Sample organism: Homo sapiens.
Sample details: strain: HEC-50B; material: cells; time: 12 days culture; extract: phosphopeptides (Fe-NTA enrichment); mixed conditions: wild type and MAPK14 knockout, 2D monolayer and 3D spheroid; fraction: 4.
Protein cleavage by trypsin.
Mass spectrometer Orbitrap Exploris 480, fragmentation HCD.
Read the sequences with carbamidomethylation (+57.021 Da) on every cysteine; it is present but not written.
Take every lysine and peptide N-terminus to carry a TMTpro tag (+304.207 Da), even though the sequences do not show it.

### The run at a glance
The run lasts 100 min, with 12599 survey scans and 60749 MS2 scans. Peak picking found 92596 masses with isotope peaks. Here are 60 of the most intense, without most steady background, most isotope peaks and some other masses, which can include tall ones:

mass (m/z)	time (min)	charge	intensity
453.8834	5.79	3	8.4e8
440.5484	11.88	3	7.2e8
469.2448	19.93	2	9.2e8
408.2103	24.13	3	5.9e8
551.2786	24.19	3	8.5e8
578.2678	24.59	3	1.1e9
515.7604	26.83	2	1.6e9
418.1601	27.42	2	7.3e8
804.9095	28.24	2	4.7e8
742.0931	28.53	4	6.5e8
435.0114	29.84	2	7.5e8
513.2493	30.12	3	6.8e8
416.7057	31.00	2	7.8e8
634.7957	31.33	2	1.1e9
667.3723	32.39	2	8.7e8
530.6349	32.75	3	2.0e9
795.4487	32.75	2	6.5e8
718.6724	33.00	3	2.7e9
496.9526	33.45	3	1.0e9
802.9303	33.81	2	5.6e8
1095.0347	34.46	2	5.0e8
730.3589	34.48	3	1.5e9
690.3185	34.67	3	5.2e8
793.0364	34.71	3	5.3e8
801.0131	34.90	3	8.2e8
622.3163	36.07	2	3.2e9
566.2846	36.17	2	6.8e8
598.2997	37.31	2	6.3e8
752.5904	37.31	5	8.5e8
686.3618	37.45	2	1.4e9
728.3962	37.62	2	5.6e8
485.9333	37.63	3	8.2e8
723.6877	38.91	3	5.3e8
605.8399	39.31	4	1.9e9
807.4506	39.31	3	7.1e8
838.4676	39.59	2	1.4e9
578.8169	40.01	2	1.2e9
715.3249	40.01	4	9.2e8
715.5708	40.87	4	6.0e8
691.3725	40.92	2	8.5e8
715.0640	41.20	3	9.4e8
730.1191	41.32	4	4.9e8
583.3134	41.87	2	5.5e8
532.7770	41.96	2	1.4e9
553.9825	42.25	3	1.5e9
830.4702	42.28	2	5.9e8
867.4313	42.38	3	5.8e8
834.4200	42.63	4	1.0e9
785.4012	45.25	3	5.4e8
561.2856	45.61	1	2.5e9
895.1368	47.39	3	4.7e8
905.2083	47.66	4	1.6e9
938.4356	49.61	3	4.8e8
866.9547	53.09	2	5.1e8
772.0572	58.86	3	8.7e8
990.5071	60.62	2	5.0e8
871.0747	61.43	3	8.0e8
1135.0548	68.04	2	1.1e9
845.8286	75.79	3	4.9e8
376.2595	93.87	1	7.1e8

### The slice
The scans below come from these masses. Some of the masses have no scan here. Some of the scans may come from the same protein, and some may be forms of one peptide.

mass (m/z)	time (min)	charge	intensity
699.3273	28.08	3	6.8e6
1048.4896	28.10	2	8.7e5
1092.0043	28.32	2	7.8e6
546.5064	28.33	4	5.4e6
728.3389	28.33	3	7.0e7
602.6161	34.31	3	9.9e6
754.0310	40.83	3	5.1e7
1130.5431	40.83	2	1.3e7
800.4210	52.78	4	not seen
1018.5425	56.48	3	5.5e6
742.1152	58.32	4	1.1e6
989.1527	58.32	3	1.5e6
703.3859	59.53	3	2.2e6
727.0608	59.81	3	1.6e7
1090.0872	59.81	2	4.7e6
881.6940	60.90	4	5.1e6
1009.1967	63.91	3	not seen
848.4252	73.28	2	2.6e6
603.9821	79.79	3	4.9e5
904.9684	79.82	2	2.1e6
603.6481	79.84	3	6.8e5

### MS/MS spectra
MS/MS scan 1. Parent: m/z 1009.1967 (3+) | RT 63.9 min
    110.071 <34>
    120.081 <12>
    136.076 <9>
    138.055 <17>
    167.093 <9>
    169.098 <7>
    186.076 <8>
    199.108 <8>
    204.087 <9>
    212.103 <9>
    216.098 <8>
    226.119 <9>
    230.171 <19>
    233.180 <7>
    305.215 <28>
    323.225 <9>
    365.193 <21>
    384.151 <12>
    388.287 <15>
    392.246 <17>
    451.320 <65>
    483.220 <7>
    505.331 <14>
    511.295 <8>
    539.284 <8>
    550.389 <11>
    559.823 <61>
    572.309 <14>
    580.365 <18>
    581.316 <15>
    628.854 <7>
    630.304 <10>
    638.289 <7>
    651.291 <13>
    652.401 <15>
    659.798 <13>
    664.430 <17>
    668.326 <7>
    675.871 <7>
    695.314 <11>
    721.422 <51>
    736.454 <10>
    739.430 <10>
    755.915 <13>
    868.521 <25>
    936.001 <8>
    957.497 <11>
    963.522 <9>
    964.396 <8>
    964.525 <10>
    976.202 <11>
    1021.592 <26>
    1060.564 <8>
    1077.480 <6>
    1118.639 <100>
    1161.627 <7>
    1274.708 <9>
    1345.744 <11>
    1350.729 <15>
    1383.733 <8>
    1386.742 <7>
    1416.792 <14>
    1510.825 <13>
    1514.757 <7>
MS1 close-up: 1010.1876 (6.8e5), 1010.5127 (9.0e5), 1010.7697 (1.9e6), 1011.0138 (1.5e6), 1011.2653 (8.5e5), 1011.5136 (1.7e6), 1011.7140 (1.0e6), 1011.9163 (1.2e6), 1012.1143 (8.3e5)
Proposed peptides:
* SLFS(+79.97)PQNTLAAPTGHPPTSGVEK via the M+1 peak, 80%
* SLFSPQNT(+79.97)LAAPTGHPPTSGVEK via the M+1 peak, 15%
These differ only in where the modification sits.
Protein: Regulation of nuclear pre-mRNA domain-containing protein 2 (RPRD2, Q5VT52)
Labelled peaks under the best match:
  110.071 imm(H)
  120.081 imm(F)
  169.098 int(AP)
  199.108 int(PT)
  216.098 int(NT)
  226.119 int(PQ)
  305.215 cleaved tag
  392.246 b(1)
  451.320 y(1)
  505.331 b(2)
  511.295 y(7)++
  539.284 int(PPTSGV)
  559.823 y(8)++
  580.365 y(2)
  652.401 b(3)
  721.422 b(4)-H3PO4
  736.454 y(4)
  755.915 y(12)++
  976.202 prec-H3PO4+++
  1021.592 y(7)
  1060.564 b(7)-H3PO4
  1118.639 y(8)
  1161.627 b(8)-H3PO4
  1274.708 b(9)-H3PO4
  1345.744 b(10)-H3PO4
  1416.792 b(11)-H3PO4
  1510.825 y(12)
  1514.757 b(11)

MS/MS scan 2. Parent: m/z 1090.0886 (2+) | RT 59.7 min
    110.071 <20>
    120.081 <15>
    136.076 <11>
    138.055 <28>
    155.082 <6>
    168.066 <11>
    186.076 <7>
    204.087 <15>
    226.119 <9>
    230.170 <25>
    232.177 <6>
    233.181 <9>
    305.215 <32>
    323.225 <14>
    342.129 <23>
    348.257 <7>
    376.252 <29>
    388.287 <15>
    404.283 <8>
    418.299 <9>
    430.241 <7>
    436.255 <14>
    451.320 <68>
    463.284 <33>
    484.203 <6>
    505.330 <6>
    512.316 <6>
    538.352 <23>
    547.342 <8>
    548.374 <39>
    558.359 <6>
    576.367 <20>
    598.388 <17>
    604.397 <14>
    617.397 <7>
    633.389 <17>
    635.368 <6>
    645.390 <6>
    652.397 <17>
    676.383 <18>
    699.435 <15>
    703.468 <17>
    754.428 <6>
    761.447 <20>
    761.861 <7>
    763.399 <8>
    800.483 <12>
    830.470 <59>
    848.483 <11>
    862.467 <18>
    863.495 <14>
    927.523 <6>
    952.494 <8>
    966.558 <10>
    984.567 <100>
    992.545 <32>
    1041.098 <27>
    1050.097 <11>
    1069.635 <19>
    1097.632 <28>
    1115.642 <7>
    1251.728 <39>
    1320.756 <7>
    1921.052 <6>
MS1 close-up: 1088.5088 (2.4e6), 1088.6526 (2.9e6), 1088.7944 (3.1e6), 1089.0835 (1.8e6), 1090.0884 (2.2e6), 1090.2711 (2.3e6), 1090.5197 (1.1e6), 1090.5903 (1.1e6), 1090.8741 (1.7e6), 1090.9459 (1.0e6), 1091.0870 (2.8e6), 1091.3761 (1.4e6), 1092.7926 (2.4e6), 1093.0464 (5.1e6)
Proposed peptides:
* ASIGQS(+79.97)PGLPSTTFK, 99%
Protein: Regulation of nuclear pre-mRNA domain-containing protein 2 (RPRD2, Q5VT52)
Labelled peaks:
  120.081 imm(F)
  155.082 int(PG)
  305.215 cleaved tag
  348.257 a(1)
  376.252 b(1)
  451.320 y(1)
  463.284 b(2)
  548.374 a(3)
  558.359 b(3)-H2O
  576.367 b(3)
  598.388 y(2)
  633.389 b(4)
  699.435 y(3)
  761.447 b(5)
  800.483 y(4)
  830.470 b(6)-H3PO4
  927.523 b(7)-H3PO4
  966.558 y(6)-H2O
  984.567 y(6)
  1041.098 prec-H3PO4++
  1251.728 y(9)
  1320.756 y(10)-H3PO4

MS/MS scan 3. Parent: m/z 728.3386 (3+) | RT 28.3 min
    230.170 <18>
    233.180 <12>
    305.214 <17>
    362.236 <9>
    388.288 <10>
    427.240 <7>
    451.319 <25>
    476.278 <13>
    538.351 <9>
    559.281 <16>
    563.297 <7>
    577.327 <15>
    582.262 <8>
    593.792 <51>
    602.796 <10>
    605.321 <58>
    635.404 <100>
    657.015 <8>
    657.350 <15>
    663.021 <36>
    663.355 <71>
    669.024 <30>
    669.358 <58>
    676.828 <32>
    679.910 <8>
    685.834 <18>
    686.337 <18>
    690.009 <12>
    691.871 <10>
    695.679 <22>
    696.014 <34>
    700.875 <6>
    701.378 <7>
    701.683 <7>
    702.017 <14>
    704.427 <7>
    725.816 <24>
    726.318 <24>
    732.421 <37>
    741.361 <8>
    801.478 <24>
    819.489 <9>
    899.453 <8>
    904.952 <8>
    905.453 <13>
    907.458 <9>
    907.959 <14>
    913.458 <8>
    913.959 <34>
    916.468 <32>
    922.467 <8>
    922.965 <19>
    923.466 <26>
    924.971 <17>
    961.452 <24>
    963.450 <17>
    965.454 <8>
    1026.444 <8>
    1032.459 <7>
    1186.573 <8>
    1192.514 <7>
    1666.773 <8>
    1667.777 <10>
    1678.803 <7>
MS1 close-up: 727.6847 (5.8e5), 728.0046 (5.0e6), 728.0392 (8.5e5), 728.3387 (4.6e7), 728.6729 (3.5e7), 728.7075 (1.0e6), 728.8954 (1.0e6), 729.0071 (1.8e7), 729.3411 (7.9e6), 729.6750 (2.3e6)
Proposed peptides:
* GNEPGSDRS(+79.97)PS(+79.97)PSK, 99%
Protein: Regulation of nuclear pre-mRNA domain-containing protein 2 (RPRD2, Q5VT52)
Labelled peaks:
  305.214 cleaved tag
  362.236 b(1)
  451.319 y(1)
  476.278 b(2)
  538.351 y(2)
  559.281 b(8)++
  577.327 a(3)
  593.792 b(9)-H3PO4++
  605.321 b(3)
  635.404 y(3)
  695.679 prec-H3PO4+++
  696.014 prec-H3PO4+++ M+1
  704.427 y(4)-H3PO4
  725.816 b(11)-H3PO4++
  726.318 b(11)-H3PO4++ M+1
  801.478 y(5)-H3PO4
  899.453 y(5)
  961.452 b(7)
  1186.573 b(9)-H3PO4

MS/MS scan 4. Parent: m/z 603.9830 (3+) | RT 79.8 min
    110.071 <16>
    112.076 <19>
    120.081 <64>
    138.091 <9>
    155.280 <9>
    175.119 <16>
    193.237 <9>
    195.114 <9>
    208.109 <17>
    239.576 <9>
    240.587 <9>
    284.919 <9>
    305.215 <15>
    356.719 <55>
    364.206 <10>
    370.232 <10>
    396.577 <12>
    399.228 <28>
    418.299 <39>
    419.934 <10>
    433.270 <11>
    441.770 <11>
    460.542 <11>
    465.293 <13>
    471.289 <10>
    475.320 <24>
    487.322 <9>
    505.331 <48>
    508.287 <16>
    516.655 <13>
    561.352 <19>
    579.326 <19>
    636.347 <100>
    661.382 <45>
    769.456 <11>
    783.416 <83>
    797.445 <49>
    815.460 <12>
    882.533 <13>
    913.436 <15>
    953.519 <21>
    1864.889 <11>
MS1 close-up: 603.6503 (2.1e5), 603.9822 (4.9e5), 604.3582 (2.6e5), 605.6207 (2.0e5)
Proposed peptides:
* LSSS(+79.97)PGLFGAFSVR via the M+1 peak, 70%
* LSS(+79.97)SPGLFGAFSVR via the M+1 peak, 25%
These differ only in where the modification sits.
Protein: Regulation of nuclear pre-mRNA domain-containing protein 2 (RPRD2, Q5VT52)
Labelled peaks under the best match:
  120.081 imm(F)
  175.119 y(1)
  305.215 cleaved tag
  418.299 b(1)
  487.322 b(2)-H2O
  505.331 b(2)
  508.287 y(4)
  579.326 y(5)
  636.347 y(6)
  661.382 b(4)-H3PO4
  783.416 y(7)
  815.460 b(6)-H3PO4
  913.436 b(6)
  953.519 y(9)

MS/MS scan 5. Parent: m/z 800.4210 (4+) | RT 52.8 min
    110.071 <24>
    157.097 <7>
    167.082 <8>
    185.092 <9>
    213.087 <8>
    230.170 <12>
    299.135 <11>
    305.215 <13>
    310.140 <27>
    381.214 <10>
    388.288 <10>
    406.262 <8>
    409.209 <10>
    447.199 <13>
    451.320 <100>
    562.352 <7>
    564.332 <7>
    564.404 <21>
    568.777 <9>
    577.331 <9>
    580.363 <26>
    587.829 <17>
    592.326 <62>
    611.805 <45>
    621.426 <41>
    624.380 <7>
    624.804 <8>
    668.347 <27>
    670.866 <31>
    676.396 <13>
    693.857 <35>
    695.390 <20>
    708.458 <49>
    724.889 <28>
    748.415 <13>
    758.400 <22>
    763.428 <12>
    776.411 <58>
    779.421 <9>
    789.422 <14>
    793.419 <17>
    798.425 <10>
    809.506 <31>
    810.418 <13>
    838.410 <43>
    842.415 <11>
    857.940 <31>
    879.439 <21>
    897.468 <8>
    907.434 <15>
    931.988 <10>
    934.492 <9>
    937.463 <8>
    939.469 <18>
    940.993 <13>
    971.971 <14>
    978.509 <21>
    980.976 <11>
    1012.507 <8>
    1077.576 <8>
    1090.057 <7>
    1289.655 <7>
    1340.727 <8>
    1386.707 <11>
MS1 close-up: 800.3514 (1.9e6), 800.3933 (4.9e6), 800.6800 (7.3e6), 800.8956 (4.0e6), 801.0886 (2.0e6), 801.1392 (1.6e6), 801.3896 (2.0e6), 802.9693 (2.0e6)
Proposed peptides:
* NTGVSPASRPS(+79.97)PGTPTSPSNLTSGLK, 85%
* something else, 15%
Protein: Regulation of nuclear pre-mRNA domain-containing protein 2 (RPRD2, Q5VT52)
Labelled peaks:
  299.135 int(PSN)
  305.215 cleaved tag
  451.320 y(1)
  564.404 y(2)
  577.331 b(3)
  587.829 b(9)++
  621.426 y(3)
  670.866 b(11)-H3PO4++
  676.396 b(4)
  708.458 y(4)
  763.428 b(5)
  798.425 b(14)-H3PO4++
  809.506 y(5)
  838.410 b(14)-H2O++
  937.463 b(16)-H2O++
  940.993 b(17)-H3PO4++
  980.976 b(17)-H2O++
  1090.057 b(20)-H3PO4++
  1340.727 b(11)-H3PO4

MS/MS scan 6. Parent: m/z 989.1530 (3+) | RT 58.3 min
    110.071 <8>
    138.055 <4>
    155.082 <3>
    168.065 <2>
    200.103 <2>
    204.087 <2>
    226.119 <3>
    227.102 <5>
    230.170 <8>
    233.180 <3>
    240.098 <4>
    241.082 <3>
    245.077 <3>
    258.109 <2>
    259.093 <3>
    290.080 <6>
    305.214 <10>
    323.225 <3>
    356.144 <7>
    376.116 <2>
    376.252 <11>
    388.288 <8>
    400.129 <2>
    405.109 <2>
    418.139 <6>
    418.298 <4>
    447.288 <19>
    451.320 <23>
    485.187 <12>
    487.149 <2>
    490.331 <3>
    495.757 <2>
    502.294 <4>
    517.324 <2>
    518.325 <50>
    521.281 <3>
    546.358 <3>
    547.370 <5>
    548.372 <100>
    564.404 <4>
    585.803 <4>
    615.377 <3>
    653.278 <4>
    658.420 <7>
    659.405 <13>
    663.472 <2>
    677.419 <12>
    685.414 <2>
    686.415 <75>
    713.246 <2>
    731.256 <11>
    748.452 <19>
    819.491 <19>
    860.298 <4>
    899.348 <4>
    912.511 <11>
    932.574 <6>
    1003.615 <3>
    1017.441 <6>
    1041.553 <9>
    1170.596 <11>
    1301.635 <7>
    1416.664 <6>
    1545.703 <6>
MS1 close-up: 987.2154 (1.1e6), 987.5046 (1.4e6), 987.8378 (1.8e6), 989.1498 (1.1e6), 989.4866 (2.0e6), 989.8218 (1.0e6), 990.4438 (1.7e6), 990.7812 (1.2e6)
Proposed peptides:
* AAAPAPEEEMDECEQALAAEPK, 99%
Protein: Elongation factor 1-gamma (EEF1G, P26641)
Labelled peaks:
  200.103 int(QA)
  227.102 int(PE)
  240.098 int(EQ-H2O)
  241.082 int(EE-H2O)
  245.077 int(DE)
  258.109 int(EQ)
  259.093 int(EE)
  290.080 int(EC)
  305.214 cleaved tag
  356.144 int(PEE)
  376.116 int(EMD)
  376.252 b(1)
  400.129 int(CEQ-H2O)
  405.109 int(DEC)
  418.139 int(CEQ)
  447.288 b(2)
  451.320 y(1)
  485.187 int(PEEE)
  490.331 a(3)
  518.325 b(3)
  548.372 y(2)
  615.377 b(4)
  653.278 int(PAPEEE)
  658.420 a(5)
  659.405 y(3)-H2O
  677.419 y(3)
  686.415 b(5)
  731.256 int(PEEEMD)
  748.452 y(4)
  819.491 y(5)
  912.511 b(7)
  932.574 y(6)
  1003.615 y(7)
  1041.553 b(8)
  1170.596 b(9)
  1301.635 b(10)
  1416.664 b(11)
  1545.703 b(12)

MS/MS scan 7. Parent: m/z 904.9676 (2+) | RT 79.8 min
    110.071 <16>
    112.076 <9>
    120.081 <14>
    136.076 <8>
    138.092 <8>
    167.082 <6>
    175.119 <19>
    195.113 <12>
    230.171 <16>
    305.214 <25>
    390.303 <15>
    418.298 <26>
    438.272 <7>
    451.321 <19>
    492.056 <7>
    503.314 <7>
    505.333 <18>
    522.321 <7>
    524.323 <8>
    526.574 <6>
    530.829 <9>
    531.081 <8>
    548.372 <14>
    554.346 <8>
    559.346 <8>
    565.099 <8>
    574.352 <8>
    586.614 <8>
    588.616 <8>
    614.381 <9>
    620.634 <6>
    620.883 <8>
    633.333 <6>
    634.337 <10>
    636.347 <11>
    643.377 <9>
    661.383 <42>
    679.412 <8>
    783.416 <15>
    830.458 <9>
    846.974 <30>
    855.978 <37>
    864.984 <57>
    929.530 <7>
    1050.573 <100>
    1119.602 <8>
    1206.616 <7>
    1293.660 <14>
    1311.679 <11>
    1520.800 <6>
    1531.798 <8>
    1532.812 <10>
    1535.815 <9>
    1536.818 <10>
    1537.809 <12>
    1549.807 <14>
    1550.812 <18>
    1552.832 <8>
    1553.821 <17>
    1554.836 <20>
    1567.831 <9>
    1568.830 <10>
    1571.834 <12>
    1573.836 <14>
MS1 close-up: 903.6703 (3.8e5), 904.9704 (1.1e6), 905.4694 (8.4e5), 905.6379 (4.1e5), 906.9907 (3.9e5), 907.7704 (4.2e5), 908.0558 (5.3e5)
Proposed peptides:
* LSSS(+79.97)PGLFGAFSVR, 95%
Protein: Regulation of nuclear pre-mRNA domain-containing protein 2 (RPRD2, Q5VT52)
Labelled peaks:
  120.081 imm(F)
  175.119 y(1)
  305.214 cleaved tag
  390.303 a(1)
  418.298 b(1)
  505.333 b(2)
  574.352 b(3)-H2O
  636.347 y(6)
  661.383 b(4)-H3PO4
  783.416 y(7)
  855.978 prec-H3PO4++
  1050.573 y(10)
  1119.602 y(11)-H3PO4
  1206.616 y(12)-H3PO4
  1293.660 y(13)-H3PO4

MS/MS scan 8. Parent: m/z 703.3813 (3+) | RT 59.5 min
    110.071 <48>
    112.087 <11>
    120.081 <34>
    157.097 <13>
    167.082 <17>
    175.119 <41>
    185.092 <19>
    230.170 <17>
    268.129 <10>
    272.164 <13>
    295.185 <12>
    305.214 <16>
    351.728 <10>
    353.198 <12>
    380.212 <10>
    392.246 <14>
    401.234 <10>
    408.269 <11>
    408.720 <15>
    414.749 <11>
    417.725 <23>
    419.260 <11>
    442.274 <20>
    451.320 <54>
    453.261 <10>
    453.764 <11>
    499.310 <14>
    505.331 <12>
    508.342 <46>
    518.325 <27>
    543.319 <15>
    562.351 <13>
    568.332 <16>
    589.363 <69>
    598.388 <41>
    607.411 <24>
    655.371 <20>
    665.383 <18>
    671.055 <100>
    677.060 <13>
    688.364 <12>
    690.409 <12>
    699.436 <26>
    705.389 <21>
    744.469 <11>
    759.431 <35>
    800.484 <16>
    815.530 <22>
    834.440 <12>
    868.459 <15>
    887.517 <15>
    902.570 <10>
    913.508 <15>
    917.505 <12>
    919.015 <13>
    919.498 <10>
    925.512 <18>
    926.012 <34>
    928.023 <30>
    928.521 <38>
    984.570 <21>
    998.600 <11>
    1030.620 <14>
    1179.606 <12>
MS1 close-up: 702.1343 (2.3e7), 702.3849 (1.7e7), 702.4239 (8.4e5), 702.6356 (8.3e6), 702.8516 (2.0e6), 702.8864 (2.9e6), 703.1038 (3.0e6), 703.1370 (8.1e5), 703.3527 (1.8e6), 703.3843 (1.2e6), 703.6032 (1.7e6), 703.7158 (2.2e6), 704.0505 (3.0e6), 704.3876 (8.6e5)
Relative to scan 2, the neutral mass is about 71.04 Da lighter. Shared peaks include scan 2's y(1), y(2), y(3), y(4) and y(6). Moved by the same mass: that scan's b(2) to 392.246 (b(1) here), b(3) to 505.331 (b(2) here), b(4) to 562.351 (b(3) here), b(5) to 690.409 (b(4) here).
Proposed peptides:
* SIGQS(+79.97)PGLPSTTFK, 99%
Protein: Regulation of nuclear pre-mRNA domain-containing protein 2 (RPRD2, Q5VT52)
Labelled peaks:
  120.081 imm(F)
  305.214 cleaved tag
  392.246 b(1)
  451.320 y(1)
  505.331 b(2)
  562.351 b(3)
  598.388 y(2)
  690.409 b(4)
  699.436 y(3)
  759.431 b(5)-H3PO4
  800.484 y(4)
  887.517 y(5)
  913.508 b(7)-H3PO4
  984.570 y(6)

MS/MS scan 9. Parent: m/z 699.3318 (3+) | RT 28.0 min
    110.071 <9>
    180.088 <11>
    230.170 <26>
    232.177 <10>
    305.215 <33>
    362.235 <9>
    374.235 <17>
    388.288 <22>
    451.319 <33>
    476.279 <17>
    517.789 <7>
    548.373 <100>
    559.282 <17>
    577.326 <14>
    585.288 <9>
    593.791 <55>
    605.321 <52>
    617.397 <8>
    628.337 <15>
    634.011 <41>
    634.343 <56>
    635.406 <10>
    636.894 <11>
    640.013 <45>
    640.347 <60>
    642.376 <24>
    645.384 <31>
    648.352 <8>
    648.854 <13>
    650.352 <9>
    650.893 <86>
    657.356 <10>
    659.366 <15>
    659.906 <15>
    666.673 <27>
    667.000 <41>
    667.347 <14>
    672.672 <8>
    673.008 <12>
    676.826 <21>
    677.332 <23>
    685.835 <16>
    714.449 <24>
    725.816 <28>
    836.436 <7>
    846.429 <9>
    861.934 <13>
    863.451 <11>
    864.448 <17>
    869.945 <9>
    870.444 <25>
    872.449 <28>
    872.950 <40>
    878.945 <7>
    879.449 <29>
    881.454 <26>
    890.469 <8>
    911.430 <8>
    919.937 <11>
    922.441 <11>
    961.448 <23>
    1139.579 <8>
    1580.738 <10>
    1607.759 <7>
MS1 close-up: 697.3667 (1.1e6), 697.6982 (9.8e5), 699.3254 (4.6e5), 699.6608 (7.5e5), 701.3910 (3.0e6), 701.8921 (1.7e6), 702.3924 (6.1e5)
Proposed peptides:
* GNEPGSDRS(+79.97)PS(+79.97)PK, 99%
Protein: a variant or close relative of Regulation of nuclear pre-mRNA domain-containing protein 2 (RPRD2, Q5VT52)
Labelled peaks:
  305.215 cleaved tag
  362.235 b(1)
  451.319 y(1)
  476.279 b(2)
  548.373 y(2)
  559.282 b(8)++
  577.326 a(3)
  593.791 b(9)-H3PO4++
  605.321 b(3)
  617.397 y(3)-H3PO4
  666.673 prec-H3PO4+++
  714.449 y(4)-H3PO4
  725.816 b(11)-H3PO4++
  846.429 b(6)
  961.448 b(7)

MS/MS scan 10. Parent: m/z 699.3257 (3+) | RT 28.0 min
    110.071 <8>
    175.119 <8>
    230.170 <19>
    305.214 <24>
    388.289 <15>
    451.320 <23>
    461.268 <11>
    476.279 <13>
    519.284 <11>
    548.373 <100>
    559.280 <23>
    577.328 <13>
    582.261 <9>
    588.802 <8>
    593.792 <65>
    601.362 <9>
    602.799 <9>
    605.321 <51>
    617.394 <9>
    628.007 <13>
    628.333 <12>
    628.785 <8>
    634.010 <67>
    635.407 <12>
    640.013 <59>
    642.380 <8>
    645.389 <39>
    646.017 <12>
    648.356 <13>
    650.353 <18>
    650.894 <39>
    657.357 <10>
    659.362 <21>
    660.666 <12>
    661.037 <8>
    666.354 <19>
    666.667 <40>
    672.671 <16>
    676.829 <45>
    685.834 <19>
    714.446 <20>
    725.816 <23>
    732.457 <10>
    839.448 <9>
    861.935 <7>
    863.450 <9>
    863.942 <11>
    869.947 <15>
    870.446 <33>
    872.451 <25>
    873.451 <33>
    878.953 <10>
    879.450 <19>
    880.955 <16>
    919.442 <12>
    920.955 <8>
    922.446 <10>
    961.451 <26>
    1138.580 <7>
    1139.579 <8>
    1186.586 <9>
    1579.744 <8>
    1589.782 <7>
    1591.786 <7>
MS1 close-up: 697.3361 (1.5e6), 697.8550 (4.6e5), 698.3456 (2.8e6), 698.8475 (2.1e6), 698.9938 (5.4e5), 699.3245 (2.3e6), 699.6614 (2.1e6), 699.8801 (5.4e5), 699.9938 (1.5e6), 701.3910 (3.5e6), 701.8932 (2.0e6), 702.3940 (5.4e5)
Same precursor as scan 9 and at about the same time. Recurring here: that scan's b(2), b(3), b(7), b(8)++, y(1) and y(2).
Proposed peptides:
* GNEPGSDRS(+79.97)PS(+79.97)PK, 99%
Protein: a variant or close relative of Regulation of nuclear pre-mRNA domain-containing protein 2 (RPRD2, Q5VT52)
Labelled peaks:
  305.214 cleaved tag
  451.320 y(1)
  476.279 b(2)
  548.373 y(2)
  559.280 b(8)++
  577.328 a(3)
  593.792 b(9)-H3PO4++
  605.321 b(3)
  617.394 y(3)-H3PO4
  666.667 prec-H3PO4+++
  714.446 y(4)-H3PO4
  725.816 b(11)-H3PO4++
  961.451 b(7)
  1186.586 b(9)-H3PO4

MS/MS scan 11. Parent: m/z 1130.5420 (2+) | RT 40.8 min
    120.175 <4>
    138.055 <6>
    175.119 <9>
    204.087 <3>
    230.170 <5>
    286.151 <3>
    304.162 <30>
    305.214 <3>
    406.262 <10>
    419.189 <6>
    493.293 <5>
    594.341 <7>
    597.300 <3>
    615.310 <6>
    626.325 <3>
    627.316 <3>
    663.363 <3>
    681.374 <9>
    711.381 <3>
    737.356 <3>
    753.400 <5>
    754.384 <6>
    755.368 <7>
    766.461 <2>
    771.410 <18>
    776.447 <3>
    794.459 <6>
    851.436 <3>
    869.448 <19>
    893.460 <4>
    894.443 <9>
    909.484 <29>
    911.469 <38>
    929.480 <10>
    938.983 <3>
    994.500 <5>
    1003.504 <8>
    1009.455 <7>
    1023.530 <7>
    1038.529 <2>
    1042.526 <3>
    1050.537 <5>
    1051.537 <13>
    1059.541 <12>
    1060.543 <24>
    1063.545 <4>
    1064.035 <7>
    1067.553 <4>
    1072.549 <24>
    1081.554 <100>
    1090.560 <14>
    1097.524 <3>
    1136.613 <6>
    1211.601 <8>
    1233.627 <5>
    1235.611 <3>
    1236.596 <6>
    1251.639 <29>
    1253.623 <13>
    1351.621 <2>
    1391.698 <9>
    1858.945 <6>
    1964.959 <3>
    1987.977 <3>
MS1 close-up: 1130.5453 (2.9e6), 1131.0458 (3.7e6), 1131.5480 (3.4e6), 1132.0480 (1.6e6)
Proposed peptides:
* TSTSIDNIDGT(+79.97)PVRDER, 99%
Protein: Regulation of nuclear pre-mRNA domain-containing protein 2 (RPRD2, Q5VT52)
Labelled peaks:
  175.119 y(1)
  286.151 y(2)-H2O
  304.162 y(2)
  305.214 cleaved tag
  406.262 b(1)
  419.189 y(3)
  493.293 b(2)
  594.341 b(3)
  597.300 int(PVRDE)
  627.316 y(11)-H3PO4++
  663.363 b(4)-H2O
  681.374 b(4)
  753.400 y(6)-H2O
  754.384 y(6)-NH3
  766.461 a(5)
  771.410 y(6)
  776.447 b(5)-H2O
  794.459 b(5)
  909.484 b(6)
  911.469 y(8)-H3PO4
  994.500 b(16)-H3PO4++
  1009.455 y(8)
  1023.530 b(7)
  1081.554 prec-H3PO4++
  1136.613 b(8)
  1233.627 b(9)-H2O
  1251.639 b(9)
  1253.623 y(11)-H3PO4
  1391.698 b(11)-H3PO4
  1858.945 b(15)-H3PO4
  1987.977 b(16)-H3PO4

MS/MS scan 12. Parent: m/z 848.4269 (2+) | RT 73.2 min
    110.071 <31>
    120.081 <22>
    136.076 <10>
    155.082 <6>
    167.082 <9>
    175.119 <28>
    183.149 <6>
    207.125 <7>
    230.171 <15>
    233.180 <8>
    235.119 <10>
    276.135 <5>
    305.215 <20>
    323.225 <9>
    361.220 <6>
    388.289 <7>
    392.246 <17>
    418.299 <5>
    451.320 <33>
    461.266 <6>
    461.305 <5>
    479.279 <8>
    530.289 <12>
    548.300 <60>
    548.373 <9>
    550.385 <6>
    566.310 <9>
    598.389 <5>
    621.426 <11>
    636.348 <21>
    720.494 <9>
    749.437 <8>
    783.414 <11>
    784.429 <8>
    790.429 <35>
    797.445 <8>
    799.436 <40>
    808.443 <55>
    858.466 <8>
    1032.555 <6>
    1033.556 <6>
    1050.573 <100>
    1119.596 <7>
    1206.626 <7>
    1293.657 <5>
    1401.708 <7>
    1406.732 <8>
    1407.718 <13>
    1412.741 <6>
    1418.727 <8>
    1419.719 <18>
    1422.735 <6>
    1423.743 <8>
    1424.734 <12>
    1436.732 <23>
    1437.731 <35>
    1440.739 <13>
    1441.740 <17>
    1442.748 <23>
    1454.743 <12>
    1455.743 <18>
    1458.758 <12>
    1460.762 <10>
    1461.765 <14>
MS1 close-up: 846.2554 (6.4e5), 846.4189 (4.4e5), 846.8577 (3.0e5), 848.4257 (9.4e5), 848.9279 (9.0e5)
Against scan 7, this peptide measures about 113.08 Da lighter. Shared peaks include scan 7's y(1), y(6), y(7) and y(10). Moved by the same mass: scan 7's b(2) to 392.246 (b(1) here).
Proposed peptides:
* SSS(+79.97)PGLFGAFSVR, 99%
Protein: Regulation of nuclear pre-mRNA domain-containing protein 2 (RPRD2, Q5VT52)
Labelled peaks:
  120.081 imm(F)
  175.119 y(1)
  276.135 int(FGA)
  305.215 cleaved tag
  361.220 y(3)
  392.246 b(1)
  461.266 b(2)-H2O
  479.279 b(2)
  548.300 b(3)-H3PO4
  636.348 y(6)
  783.414 y(7)
  799.436 prec-H3PO4++
  1032.555 y(10)-H2O
  1033.556 y(10)-NH3
  1050.573 y(10)
  1119.596 y(11)-H3PO4
  1206.626 y(12)-H3PO4
  1423.743 b(12)-H3PO4
  1424.734 b(12)-H3PO4 M+1

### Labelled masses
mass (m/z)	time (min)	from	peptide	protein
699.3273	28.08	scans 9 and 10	GNEPGSDRS(+79.97)PS(+79.97)PK	a variant or close relative of RPRD2
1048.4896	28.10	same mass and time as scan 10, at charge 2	GNEPGSDRS(+79.97)PS(+79.97)PK	a variant or close relative of RPRD2
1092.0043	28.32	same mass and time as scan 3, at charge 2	GNEPGSDRS(+79.97)PS(+79.97)PSK	RPRD2
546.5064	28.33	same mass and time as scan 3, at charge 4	GNEPGSDRS(+79.97)PS(+79.97)PSK	RPRD2
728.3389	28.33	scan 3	GNEPGSDRS(+79.97)PS(+79.97)PSK	RPRD2
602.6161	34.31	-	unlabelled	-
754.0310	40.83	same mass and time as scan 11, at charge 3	TSTSIDNIDGT(+79.97)PVRDER	RPRD2
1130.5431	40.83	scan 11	TSTSIDNIDGT(+79.97)PVRDER	RPRD2
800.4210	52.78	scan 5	NTGVSPASRPS(+79.97)PGTPTSPSNLTSGLK	RPRD2
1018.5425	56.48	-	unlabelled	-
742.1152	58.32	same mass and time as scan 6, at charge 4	AAAPAPEEEMDECEQALAAEPK	EEF1G
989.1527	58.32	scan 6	AAAPAPEEEMDECEQALAAEPK	EEF1G
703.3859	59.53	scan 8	SIGQS(+79.97)PGLPSTTFK	RPRD2
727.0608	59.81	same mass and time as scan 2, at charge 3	ASIGQS(+79.97)PGLPSTTFK	RPRD2
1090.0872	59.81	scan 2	ASIGQS(+79.97)PGLPSTTFK	RPRD2
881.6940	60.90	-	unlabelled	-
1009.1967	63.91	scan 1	SLFS(+79.97)PQNTLAAPTGHPPTSGVEK via the M+1 peak (site uncertain)	RPRD2
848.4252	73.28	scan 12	SSS(+79.97)PGLFGAFSVR	RPRD2
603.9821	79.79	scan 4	LSSS(+79.97)PGLFGAFSVR via the M+1 peak (site uncertain)	RPRD2
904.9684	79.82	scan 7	LSSS(+79.97)PGLFGAFSVR	RPRD2
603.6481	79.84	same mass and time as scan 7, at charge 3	LSSS(+79.97)PGLFGAFSVR	RPRD2

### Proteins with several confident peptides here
- Scans 1, 2, 3, 4, 5, 7, 8, 9, 10, 11 and 12: 9 peptides of Regulation of nuclear pre-mRNA domain-containing protein 2 (RPRD2, Q5VT52) or of its close relatives.